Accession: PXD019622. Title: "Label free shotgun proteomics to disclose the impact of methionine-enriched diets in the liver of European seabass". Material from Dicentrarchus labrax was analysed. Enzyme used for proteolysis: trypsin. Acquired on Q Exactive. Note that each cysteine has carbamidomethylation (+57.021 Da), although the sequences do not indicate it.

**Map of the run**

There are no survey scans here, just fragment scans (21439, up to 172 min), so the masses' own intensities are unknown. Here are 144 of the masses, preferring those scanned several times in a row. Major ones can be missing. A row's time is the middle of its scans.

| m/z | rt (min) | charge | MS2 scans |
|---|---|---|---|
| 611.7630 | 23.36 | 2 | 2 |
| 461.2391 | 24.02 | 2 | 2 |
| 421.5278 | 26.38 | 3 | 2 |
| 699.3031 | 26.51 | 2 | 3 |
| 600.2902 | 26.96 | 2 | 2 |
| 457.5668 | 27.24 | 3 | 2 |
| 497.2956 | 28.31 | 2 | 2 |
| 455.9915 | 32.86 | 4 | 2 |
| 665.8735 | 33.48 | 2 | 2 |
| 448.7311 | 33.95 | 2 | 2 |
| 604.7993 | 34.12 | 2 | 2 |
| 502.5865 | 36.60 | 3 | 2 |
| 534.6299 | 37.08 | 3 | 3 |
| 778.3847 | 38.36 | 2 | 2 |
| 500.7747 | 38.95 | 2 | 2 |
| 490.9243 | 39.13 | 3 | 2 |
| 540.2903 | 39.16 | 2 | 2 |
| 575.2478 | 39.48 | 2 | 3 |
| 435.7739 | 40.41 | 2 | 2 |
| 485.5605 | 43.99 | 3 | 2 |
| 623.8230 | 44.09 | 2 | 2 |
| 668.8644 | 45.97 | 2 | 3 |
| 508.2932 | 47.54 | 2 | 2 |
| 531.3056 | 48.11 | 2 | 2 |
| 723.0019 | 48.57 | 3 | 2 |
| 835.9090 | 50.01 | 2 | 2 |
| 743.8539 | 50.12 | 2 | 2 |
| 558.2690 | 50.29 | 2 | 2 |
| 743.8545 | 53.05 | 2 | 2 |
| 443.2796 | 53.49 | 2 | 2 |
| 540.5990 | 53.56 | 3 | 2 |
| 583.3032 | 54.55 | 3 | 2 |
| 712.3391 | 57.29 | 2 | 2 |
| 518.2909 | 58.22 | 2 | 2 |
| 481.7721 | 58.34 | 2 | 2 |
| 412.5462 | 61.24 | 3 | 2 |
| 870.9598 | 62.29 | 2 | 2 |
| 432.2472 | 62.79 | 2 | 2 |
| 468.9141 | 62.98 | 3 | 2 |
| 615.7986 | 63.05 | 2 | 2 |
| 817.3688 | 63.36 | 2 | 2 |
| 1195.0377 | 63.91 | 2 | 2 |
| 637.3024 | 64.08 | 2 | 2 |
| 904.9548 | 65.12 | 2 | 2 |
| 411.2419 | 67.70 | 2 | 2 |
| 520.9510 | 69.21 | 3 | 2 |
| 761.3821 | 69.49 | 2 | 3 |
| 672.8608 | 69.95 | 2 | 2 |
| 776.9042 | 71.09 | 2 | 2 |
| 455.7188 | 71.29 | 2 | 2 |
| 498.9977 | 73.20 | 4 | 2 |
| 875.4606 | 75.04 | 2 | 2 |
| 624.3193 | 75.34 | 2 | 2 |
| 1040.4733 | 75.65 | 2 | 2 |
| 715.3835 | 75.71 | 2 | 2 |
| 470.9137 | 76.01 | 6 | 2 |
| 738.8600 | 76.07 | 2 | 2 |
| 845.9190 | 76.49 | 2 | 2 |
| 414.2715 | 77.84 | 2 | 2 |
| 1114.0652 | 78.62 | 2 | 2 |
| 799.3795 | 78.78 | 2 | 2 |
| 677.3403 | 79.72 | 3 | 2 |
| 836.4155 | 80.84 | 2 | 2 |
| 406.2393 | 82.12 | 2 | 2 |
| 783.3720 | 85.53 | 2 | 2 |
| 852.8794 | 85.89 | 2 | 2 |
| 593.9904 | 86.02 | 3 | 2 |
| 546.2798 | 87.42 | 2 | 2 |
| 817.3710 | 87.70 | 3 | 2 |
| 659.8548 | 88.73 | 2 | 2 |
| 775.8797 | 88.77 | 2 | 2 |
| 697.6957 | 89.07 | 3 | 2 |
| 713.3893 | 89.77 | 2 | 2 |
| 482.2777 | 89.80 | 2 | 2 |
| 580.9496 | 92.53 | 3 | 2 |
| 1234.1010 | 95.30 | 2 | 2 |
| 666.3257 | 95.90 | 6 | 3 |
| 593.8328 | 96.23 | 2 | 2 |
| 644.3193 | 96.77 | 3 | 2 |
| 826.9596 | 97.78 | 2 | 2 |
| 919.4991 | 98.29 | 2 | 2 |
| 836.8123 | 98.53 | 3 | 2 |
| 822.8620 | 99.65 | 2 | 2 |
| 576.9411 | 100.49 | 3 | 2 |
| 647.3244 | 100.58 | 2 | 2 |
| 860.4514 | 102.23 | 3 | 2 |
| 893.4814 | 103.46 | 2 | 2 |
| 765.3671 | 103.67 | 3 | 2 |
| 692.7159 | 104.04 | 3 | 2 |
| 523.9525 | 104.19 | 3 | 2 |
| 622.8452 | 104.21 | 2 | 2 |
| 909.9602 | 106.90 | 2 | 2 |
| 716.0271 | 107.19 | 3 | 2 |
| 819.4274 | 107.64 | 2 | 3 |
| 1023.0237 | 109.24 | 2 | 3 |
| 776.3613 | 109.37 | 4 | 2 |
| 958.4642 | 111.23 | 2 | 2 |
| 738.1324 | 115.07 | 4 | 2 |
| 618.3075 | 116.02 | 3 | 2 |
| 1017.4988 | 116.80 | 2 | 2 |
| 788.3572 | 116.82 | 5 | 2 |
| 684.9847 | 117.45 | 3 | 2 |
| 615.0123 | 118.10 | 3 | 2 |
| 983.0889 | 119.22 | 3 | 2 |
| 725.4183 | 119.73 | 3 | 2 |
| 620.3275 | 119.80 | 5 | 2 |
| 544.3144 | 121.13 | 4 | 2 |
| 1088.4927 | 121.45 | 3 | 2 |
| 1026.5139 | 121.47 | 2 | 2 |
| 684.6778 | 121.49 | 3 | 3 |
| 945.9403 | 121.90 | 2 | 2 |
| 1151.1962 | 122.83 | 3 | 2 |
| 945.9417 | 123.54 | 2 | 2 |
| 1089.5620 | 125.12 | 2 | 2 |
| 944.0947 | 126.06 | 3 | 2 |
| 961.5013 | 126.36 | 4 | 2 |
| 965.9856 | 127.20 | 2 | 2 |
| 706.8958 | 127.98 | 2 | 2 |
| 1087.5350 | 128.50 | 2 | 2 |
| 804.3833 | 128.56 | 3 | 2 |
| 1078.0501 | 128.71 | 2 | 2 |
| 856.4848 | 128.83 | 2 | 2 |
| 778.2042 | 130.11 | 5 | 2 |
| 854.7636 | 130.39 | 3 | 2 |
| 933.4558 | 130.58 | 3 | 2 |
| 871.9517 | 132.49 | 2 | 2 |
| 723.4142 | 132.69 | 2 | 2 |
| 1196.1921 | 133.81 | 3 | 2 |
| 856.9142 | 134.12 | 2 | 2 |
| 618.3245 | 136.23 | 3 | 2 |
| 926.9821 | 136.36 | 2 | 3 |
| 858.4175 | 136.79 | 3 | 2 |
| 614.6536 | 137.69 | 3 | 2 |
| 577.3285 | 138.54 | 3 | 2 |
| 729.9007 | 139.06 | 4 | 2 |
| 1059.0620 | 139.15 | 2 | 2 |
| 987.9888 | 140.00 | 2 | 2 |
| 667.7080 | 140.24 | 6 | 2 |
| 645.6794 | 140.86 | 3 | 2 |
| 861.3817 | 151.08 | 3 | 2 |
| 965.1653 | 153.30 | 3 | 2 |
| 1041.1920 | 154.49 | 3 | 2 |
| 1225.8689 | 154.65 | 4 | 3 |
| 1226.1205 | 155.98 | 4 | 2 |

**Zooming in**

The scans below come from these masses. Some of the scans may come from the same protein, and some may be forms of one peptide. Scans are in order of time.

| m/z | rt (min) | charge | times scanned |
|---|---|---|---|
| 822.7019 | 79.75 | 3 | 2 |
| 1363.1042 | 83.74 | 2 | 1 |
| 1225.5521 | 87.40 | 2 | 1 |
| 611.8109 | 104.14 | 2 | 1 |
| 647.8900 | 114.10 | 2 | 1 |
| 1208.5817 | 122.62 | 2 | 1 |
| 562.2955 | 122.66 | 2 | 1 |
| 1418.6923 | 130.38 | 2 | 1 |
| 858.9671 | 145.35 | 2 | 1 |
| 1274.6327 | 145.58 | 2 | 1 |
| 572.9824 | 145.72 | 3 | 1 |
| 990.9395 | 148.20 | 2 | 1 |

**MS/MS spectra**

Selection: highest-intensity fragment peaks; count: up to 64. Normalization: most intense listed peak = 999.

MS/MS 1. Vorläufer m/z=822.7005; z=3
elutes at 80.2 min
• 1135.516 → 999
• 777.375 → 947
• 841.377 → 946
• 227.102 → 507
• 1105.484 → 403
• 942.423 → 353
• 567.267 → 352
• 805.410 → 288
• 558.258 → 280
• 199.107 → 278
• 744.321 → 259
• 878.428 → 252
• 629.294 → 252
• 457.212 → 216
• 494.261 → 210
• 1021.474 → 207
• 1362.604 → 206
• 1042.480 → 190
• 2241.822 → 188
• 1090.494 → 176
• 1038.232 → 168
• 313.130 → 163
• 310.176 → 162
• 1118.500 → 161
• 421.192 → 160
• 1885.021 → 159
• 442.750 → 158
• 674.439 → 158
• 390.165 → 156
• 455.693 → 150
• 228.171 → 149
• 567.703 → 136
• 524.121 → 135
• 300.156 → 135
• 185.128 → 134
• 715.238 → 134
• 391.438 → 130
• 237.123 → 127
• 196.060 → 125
Potential peptides:
#1 GSWVHPEIDNPEYTPDATM[Oxidation]YK (confidence 0.99)
From: Calreticulin (CALR, M9QRZ6)
Explained peaks:
  199.107 internal TP
  227.102 internal PE
  310.176 y2
  313.130 b3-H2O
  390.165 internal PEY
  421.192 y7++
  457.212 y3
  494.261 y4-CH4SO
  558.258 y4
  567.267 b5
  629.294 y5
  744.321 y6
  777.375 y7-CH4SO
  841.377 y7
  878.428 y8-CH4SO
  942.423 y8
  1021.474 b9
  1105.484 y9
  1135.516 b10

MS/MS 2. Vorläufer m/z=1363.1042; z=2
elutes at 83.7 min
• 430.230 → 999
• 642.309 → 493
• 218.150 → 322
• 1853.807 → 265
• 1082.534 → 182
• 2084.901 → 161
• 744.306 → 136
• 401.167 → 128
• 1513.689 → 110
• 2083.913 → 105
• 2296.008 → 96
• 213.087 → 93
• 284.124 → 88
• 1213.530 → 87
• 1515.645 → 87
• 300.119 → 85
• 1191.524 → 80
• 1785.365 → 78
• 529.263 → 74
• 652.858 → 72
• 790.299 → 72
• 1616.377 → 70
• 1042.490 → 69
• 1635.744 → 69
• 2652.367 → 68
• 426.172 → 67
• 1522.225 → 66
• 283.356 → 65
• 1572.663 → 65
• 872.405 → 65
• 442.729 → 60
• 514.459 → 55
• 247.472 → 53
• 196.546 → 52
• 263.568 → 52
Potential peptides:
#1 IDDPSDTKPEDWDEPETIPDPDAK (confidence 0.90)
From: Calreticulin (CALR, M9QRZ6)
Explained peaks:
  213.087 internal DP
  218.150 y2
  284.124 internal PDA
  300.119 internal DPS
  401.167 internal PSDT
  430.230 y4
  529.263 internal PSDTK
  642.309 y6
  744.306 b7
  872.405 b8
  1082.534 y10
  1191.524 y21++
  1213.530 b11
  1853.807 y16
  2083.913 b18
  2084.901 b18 isotope

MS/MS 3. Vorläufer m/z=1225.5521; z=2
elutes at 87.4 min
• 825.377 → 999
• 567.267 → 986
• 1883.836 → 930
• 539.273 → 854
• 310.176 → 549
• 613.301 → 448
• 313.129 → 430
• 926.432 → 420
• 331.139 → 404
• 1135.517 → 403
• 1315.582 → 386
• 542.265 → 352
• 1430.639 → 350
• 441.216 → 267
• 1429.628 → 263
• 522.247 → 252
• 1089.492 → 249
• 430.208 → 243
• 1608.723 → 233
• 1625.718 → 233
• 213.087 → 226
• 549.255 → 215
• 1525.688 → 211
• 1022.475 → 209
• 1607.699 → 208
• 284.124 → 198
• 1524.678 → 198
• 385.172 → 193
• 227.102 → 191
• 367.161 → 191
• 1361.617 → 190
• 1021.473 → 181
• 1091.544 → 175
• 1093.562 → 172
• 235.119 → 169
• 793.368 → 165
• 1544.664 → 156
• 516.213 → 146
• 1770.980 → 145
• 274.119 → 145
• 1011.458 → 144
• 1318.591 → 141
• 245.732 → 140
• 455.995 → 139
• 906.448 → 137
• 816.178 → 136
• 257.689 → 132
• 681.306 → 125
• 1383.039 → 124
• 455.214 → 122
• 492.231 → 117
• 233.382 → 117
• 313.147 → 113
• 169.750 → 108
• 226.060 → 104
Compared with scan 1, this peptide measures about 15.99 Da lighter. Shared peaks include scan 1's b5, b9, b10 and y2. Moved by the same mass: scan 1's y3 to 441.216, y4 to 542.265, y5 to 613.301, y7 to 825.377, y8 to 926.432.
Potential peptides:
#1 GSWVHPEIDNPEYTPDATMYK (confidence 0.99)
From: Calreticulin (CALR, M9QRZ6)
Explained peaks:
  213.087 internal PD
  227.102 internal PE
  235.119 internal HP
  274.119 internal SW
  284.124 internal PDA
  310.176 y2
  313.129 b3-H2O
  331.139 b3
  385.172 internal TPDA
  430.208 b4
  441.216 y3
  455.214 internal PEID
  516.213 internal PDATM
  539.273 a5
  542.265 y4
  549.255 b5-H2O
  567.267 b5
  613.301 y5
  681.306 b12++
  793.368 b7
  825.377 y7
  906.448 b8
  926.432 y8
  1021.473 b9
  1022.475 b9 isotope
  1089.492 y9
  1135.517 b10
  1315.582 y11
  1361.617 b12
  1429.628 y12
  1430.639 y12 isotope
  1524.678 b13
  1525.688 b13 isotope
  1544.664 y13
  1607.699 b14-H2O
  1625.718 b14
  1883.836 y16

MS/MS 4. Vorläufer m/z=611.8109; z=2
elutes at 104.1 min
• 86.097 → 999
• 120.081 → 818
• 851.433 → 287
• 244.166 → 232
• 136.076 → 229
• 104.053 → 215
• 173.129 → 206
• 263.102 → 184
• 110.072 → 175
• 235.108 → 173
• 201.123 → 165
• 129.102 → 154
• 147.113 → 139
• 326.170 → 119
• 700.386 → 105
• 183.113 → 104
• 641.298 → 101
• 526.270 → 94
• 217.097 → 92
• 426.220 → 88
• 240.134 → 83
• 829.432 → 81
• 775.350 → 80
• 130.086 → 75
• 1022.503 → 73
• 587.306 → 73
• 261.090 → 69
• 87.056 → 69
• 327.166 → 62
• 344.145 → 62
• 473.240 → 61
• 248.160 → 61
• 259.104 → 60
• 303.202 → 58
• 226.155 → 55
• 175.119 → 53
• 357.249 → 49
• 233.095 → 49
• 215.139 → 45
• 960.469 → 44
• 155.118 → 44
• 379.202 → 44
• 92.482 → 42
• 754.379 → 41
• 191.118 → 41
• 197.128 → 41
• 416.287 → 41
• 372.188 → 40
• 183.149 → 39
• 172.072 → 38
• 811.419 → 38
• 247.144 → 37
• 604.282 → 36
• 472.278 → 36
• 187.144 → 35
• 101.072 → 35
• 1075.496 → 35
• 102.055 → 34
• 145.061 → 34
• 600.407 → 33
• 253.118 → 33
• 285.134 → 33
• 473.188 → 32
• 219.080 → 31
Potential peptides:
#1 LSGNPLDFMTK (confidence 0.99)
From: LRRCT domain-containing protein (LOC127367924, A0A8C4H426)
Explained peaks:
  86.097 imm(L/I)
  87.056 imm(N)
  104.053 imm(M)
  120.081 imm(F)
  129.102 y1-H2O
  130.086 y1-NH3
  145.061 internal SG
  147.113 y1
  172.072 internal GN
  173.129 a2
  183.113 b2-H2O
  201.123 b2
  233.095 internal MT
  240.134 b3-H2O
  248.160 y2
  259.104 internal SGN
  326.170 internal PLD
  372.188 b4
  379.202 y3
  426.220 y7++
  473.240 internal PLDF
  526.270 y4
  604.282 internal PLDFM
  641.298 y5
  754.379 y6
  851.433 y7
  1022.503 y9
Likely interfering peptide: FDMELDDLPK [z=2] - y2 244.166, b2 263.102, y3 357.249, y4 472.278, y5 587.306, y6 700.386, y7 829.432, y8 960.469, y9 1075.496

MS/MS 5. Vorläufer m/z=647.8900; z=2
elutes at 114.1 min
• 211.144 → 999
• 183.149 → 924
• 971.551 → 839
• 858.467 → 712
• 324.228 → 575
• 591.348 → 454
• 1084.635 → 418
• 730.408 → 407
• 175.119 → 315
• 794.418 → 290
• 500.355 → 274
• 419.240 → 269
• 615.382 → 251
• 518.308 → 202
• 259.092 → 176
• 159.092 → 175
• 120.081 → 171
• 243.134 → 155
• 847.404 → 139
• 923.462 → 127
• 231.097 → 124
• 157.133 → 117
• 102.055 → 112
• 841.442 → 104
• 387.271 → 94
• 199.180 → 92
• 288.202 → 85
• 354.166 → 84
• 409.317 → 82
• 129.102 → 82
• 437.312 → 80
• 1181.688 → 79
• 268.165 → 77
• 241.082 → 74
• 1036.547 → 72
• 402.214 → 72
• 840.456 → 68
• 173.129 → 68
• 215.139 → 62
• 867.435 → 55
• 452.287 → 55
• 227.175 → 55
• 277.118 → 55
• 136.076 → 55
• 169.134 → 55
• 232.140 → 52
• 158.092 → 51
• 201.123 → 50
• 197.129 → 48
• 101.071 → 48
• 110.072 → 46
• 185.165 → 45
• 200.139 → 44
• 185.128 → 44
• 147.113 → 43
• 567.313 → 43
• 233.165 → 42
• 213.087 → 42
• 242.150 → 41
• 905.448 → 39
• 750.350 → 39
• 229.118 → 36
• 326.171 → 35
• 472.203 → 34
Potential peptides:
#1 LPLLQDDIVLR (confidence 0.99)
From: Methylcrotonoyl-CoA carboxylase subunit alpha, mitochondrial (mccc1, A0A8C4HRE8)
Explained peaks:
  101.071 imm(Q)
  158.092 y1-NH3
  175.119 y1
  183.149 a2
  199.180 internal LL-CO
  201.123 internal DI-CO
  211.144 b2
  227.175 internal LL
  229.118 internal DI
  242.150 internal LQ
  288.202 y2
  324.228 b3
  387.271 y3
  409.317 a4
  437.312 b4
  452.287 internal PLLQ
  472.203 internal LQDD
  500.355 y4
  567.313 internal PLLQD
  591.348 y10++
  615.382 y5
  730.408 y6
  840.456 y7-H2O
  841.442 y7-NH3
  858.467 y7
  971.551 y8
  1084.635 y9
  1181.688 y10

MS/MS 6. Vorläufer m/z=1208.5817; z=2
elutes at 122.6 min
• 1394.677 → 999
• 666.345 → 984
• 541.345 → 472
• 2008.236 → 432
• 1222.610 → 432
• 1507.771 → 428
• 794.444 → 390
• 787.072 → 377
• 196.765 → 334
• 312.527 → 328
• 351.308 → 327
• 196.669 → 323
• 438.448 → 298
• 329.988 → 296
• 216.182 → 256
Potential peptides:
#1 GVDDLDFFIGDEAIDKPSYATK (confidence 0.60)
#2 something else (confidence 0.40)
From: a variant or close relative of Actin-related protein 3 (LOC127366200, A0A8C4HAY6), if the peptide is right
Explained peaks:
  666.345 y6
  794.444 y7
  1222.610 y11
  1394.677 y13
  1507.771 y14

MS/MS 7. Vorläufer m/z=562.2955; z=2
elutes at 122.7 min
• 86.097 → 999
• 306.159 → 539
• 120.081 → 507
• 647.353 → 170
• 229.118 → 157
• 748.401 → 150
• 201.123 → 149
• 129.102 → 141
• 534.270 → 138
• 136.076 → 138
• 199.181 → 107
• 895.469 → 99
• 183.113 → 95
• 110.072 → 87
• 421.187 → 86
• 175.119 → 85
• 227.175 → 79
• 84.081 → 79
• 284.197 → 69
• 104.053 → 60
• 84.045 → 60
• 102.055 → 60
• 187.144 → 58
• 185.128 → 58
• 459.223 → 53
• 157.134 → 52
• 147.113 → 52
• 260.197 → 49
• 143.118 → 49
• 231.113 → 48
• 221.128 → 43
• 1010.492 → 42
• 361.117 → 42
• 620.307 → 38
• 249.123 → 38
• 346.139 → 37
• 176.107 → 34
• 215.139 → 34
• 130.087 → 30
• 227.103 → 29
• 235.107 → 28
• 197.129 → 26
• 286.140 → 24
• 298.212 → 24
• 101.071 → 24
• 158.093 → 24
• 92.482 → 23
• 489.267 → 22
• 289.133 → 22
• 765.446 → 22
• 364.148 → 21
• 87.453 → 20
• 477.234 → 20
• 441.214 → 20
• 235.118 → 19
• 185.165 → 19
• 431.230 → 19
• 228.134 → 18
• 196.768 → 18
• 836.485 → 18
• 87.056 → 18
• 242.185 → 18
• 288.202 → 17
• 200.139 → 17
Potential peptides:
#1 LDFTLIDMR (confidence 0.99)
From: Ferroptosis suppressor protein 1 (aifm2, A0A8C4I1C3)
Explained peaks:
  86.097 imm(L/I)
  104.053 imm(M)
  120.081 imm(F)
  158.093 y1-NH3
  175.119 y1
  187.144 internal TL-CO
  197.129 internal TL-H2O
  199.181 internal LI-CO
  201.123 a2
  215.139 internal TL
  221.128 internal FT-CO
  227.175 internal LI
  229.118 b2
  231.113 internal FT-H2O
  249.123 internal FT
  289.133 y2-NH3
  306.159 y2
  346.139 internal DFT-H2O
  364.148 internal DFT
  421.187 y3
  459.223 b4-H2O
  477.234 b4
  534.270 y4
  647.353 y5
  748.401 y6
  895.469 y7
  1010.492 y8

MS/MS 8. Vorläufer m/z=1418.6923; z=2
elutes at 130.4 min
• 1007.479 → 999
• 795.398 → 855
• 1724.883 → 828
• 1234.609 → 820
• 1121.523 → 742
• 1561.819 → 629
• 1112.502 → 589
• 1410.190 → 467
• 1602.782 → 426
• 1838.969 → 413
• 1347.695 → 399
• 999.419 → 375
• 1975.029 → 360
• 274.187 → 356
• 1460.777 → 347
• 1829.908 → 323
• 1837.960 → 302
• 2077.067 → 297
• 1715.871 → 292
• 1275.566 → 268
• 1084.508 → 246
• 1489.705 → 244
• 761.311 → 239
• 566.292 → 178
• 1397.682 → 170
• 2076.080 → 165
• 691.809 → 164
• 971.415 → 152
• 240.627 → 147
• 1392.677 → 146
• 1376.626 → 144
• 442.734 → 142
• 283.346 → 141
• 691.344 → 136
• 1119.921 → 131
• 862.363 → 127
Potential peptides:
#1 CKDDELTHLYTLILNPDQTYEVR (confidence 0.98)
From: Calreticulin (CALR, M9QRZ6)
Explained peaks:
  274.187 y2
  566.292 y4
  761.311 b6
  795.398 y6
  862.363 b7
  999.419 b8
  1007.479 y8
  1084.508 a9
  1112.502 b9
  1121.523 y9
  1234.609 y10
  1275.566 b10
  1347.695 y11
  1376.626 b11
  1410.190 p-NH3++
  1460.777 y12
  1489.705 b12
  1561.819 y13
  1602.782 b13
  1715.871 b14
  1724.883 y14
  1829.908 b15
  1837.960 y15
  1838.969 y15 isotope
  1975.029 y16
  2076.080 y17
  2077.067 y17 isotope

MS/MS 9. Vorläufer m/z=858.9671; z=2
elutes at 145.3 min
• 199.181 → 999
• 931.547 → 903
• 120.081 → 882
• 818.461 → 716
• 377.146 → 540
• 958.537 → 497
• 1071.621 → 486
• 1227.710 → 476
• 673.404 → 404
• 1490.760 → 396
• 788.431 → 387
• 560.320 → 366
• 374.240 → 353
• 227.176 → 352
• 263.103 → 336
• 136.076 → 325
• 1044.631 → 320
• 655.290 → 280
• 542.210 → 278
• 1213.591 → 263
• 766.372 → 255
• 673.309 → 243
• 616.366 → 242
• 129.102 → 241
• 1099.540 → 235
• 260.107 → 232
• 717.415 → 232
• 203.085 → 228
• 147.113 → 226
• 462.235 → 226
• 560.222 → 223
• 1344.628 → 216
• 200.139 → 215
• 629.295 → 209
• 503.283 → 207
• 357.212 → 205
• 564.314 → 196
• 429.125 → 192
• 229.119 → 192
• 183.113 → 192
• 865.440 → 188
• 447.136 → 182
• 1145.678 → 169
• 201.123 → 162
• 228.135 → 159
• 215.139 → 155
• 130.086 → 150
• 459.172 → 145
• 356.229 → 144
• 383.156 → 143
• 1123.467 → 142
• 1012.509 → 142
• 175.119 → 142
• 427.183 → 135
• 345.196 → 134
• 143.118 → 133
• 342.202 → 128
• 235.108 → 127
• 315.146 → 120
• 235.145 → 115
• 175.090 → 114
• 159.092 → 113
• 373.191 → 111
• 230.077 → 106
Potential peptides:
#1 FDNIGVLGLDLWQVK (confidence 0.99)
From: Calreticulin (CALR, M9QRZ6)
Explained peaks:
  120.081 imm(F)
  129.102 y1-H2O
  130.086 y1-NH3
  147.113 y1
  159.092 imm(W)
  235.108 a2
  263.103 b2
  342.202 internal LDL
  356.229 y3-H2O
  357.212 y3-NH3
  374.240 y3
  377.146 b3
  560.320 y4
  629.295 b6-NH3
  673.404 y5
  788.431 y6
  958.537 y8
  1071.621 y9
  1227.710 y11
Likely interfering peptide: AMGIMNSFVSDIFER [z=2] - y1 175.119, b2 203.085, b3 260.107, b4 373.191, y4 564.314, y6 766.372, y7 865.440, y8 1012.509, y9 1099.540, y10 1213.591, y11 1344.628

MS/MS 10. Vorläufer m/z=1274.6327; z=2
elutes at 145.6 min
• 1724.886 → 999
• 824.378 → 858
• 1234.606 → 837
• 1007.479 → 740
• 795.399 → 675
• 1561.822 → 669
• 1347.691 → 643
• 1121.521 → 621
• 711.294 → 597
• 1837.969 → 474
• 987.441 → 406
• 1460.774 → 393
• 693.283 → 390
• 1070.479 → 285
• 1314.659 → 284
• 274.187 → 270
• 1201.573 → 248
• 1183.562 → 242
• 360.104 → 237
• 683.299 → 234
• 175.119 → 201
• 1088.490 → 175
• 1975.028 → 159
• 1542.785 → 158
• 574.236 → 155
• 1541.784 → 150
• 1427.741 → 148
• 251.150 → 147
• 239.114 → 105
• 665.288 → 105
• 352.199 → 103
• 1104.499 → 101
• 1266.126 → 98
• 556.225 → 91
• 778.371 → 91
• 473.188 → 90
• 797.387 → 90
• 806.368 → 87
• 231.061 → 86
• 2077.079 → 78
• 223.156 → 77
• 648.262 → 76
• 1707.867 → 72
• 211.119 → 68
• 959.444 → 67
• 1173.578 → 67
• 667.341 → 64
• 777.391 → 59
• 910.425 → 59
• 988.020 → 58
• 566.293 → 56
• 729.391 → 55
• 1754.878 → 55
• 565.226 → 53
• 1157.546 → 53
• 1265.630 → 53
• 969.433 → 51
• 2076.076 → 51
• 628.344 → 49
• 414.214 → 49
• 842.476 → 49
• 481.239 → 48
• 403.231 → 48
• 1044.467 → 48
Compared with scan 8, this peptide measures about 288.12 Da lighter. The peaks in common include scan 8's y10, y11, y12, y13, y14, y15, y16 and y17. Moved by the same mass: that scan's b6 to 473.188 (b4 here), b7 to 574.236 (b5 here), b8 to 711.294 (b6 here), b9 to 824.378 (b7 here), b10 to 987.441 (b8 here).
Potential peptides:
#1 DDELTHLYTLILNPDQTYEVR (confidence 0.99)
From: Calreticulin (CALR, M9QRZ6)
Explained peaks:
  175.119 y1
  211.119 internal TH-CO
  223.156 internal HL-CO
  231.061 b2
  239.114 internal TH
  251.150 internal HL
  274.187 y2
  352.199 internal LTH
  360.104 b3
  403.231 y3
  414.214 internal HLY
  473.188 b4
  481.239 internal ELTH
  556.225 b5-H2O
  566.293 y4
  574.236 b5
  667.341 y5
  683.299 a6
  693.283 b6-H2O
  711.294 b6
  777.391 y6-H2O
  778.371 y6-NH3
  795.399 y6
  806.368 b7-H2O
  824.378 b7
  910.425 y7
  959.444 a8
  969.433 b8-H2O
  987.441 b8
  988.020 y16++
  1007.479 y8
  1070.479 b9-H2O
  1088.490 b9
  1104.499 y9-NH3
  1121.521 y9
  1173.578 a10
  1183.562 b10-H2O
  1201.573 b10
  1234.606 y10
  1265.630 p-H2O++
  1266.126 p-NH3++
  1314.659 b11
  1347.691 y11
  1427.741 b12
  1460.774 y12
  1541.784 b13
  1542.785 b13 isotope
  1561.822 y13
  1707.867 y14-NH3
  1724.886 y14
  1837.969 y15
  1975.028 y16
  2076.076 y17
  2077.079 y17 isotope

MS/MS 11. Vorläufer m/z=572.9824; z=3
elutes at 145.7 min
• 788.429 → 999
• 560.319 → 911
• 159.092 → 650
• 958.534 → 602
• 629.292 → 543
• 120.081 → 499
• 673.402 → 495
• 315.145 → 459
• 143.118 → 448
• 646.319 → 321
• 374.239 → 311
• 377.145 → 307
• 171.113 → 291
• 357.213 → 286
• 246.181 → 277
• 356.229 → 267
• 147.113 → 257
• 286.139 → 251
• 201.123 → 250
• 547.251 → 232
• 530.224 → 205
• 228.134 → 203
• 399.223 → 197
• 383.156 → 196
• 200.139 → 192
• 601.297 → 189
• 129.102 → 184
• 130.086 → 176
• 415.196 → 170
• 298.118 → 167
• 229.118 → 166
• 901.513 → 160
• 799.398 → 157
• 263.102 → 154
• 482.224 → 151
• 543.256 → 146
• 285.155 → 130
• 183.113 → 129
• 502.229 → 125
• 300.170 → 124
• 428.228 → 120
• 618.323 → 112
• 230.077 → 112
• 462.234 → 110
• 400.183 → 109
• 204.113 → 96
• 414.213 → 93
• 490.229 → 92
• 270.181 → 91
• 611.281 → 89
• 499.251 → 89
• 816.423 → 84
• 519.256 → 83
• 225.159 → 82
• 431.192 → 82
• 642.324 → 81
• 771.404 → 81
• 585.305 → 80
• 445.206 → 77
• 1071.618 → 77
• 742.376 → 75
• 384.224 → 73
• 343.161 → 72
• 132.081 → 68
Same neutral mass as scan 9, at another charge and at about the same time. Recurring here: scan 9's b3, y1, y3, y4, y5, y6, y8 and y9.
Potential peptides:
#1 FDNIGVLGLDLWQVK (confidence 0.99)
From: Calreticulin (CALR, M9QRZ6)
Explained peaks:
  120.081 imm(F)
  129.102 y1-H2O
  130.086 y1-NH3
  143.118 internal IG-CO
  147.113 y1
  159.092 imm(W)
  171.113 internal IG
  200.139 internal NI-CO
  201.123 internal LD-CO
  228.134 internal NI
  229.118 internal LD
  230.077 internal DN
  246.181 y2
  263.102 b2
  270.181 internal IGV
  285.155 internal NIG
  286.139 internal GLD
  300.170 internal LW
  315.145 internal WQ
  343.161 internal DNI
  356.229 y3-H2O
  357.213 y3-NH3
  374.239 y3
  377.145 b3
  384.224 internal NIGV
  399.223 internal LGLD
  400.183 internal DNIG
  414.213 internal WQV
  415.196 internal DLW
  428.228 internal LWQ
  462.234 a4
  490.229 b4
  519.256 a5
  530.224 b5-NH3
  543.256 internal DLWQ
  547.251 b5
  560.319 y4
  618.323 a6
  629.292 b6-NH3
  646.319 b6
  673.402 y5
  742.376 b7-NH3
  771.404 y6-NH3
  788.429 y6
  799.398 b8-NH3
  816.423 b8
  901.513 y7
  958.534 y8
  1071.618 y9

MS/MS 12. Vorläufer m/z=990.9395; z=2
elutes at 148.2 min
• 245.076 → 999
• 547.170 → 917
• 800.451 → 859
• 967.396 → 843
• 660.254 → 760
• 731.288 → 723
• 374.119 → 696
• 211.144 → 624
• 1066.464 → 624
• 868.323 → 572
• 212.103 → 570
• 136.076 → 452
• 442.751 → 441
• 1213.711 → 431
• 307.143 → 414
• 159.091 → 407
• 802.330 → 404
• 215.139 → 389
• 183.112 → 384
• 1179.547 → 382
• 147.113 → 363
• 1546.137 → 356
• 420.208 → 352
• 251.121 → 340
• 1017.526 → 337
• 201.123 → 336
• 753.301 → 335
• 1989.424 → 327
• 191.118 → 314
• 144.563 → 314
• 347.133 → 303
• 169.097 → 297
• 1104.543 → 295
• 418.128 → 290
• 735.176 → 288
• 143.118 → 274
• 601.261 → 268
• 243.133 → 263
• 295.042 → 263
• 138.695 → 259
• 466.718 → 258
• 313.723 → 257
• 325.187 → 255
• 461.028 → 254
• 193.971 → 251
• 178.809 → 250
Potential peptides:
#1 [Acetyl]-MEDEIAALVVDNGSGMCK (confidence 0.99)
From: Actin (Q6YI33)
Explained peaks:
  147.113 y1
  307.143 y2
  374.119 internal EDE
  418.128 b3
  547.170 b4
  660.254 b5
  731.288 b6
  753.301 y7
  802.330 b7
  868.323 y8
  967.396 y9
  1066.464 y10
  1179.547 y11

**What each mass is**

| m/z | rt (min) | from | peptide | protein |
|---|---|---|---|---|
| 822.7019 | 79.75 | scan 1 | GSWVHPEIDNPEYTPDATM[Oxidation]YK | CALR |
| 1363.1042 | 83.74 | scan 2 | IDDPSDTKPEDWDEPETIPDPDAK | CALR |
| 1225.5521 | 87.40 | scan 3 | GSWVHPEIDNPEYTPDATMYK | CALR |
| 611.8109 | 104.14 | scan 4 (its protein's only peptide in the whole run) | LSGNPLDFMTK | LRRCT domain-containing protein (A0A8C4H426) (rests on one peptide) |
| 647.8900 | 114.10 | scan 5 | LPLLQDDIVLR | mccc1 |
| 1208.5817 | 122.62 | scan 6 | GVDDLDFFIGDEAIDKPSYATK (uncertain) | a variant or close relative of Actin-related protein 3 (A0A8C4HAY6), if the peptide is right |
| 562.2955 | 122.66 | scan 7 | LDFTLIDMR | aifm2 |
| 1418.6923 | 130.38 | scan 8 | CKDDELTHLYTLILNPDQTYEVR | CALR |
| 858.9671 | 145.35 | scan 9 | FDNIGVLGLDLWQVK | CALR |
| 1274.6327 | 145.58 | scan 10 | DDELTHLYTLILNPDQTYEVR | CALR |
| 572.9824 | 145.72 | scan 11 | FDNIGVLGLDLWQVK | CALR |
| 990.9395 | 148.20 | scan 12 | [Acetyl]-MEDEIAALVVDNGSGMCK | Actin (Q6YI33) |

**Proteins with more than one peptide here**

- Scans 1, 2, 3, 8, 9, 10 and 11: 5 peptides of Calreticulin (CALR, M9QRZ6). These scans cover residues 164-186, 226-249 and 288-323 of its 426 residues.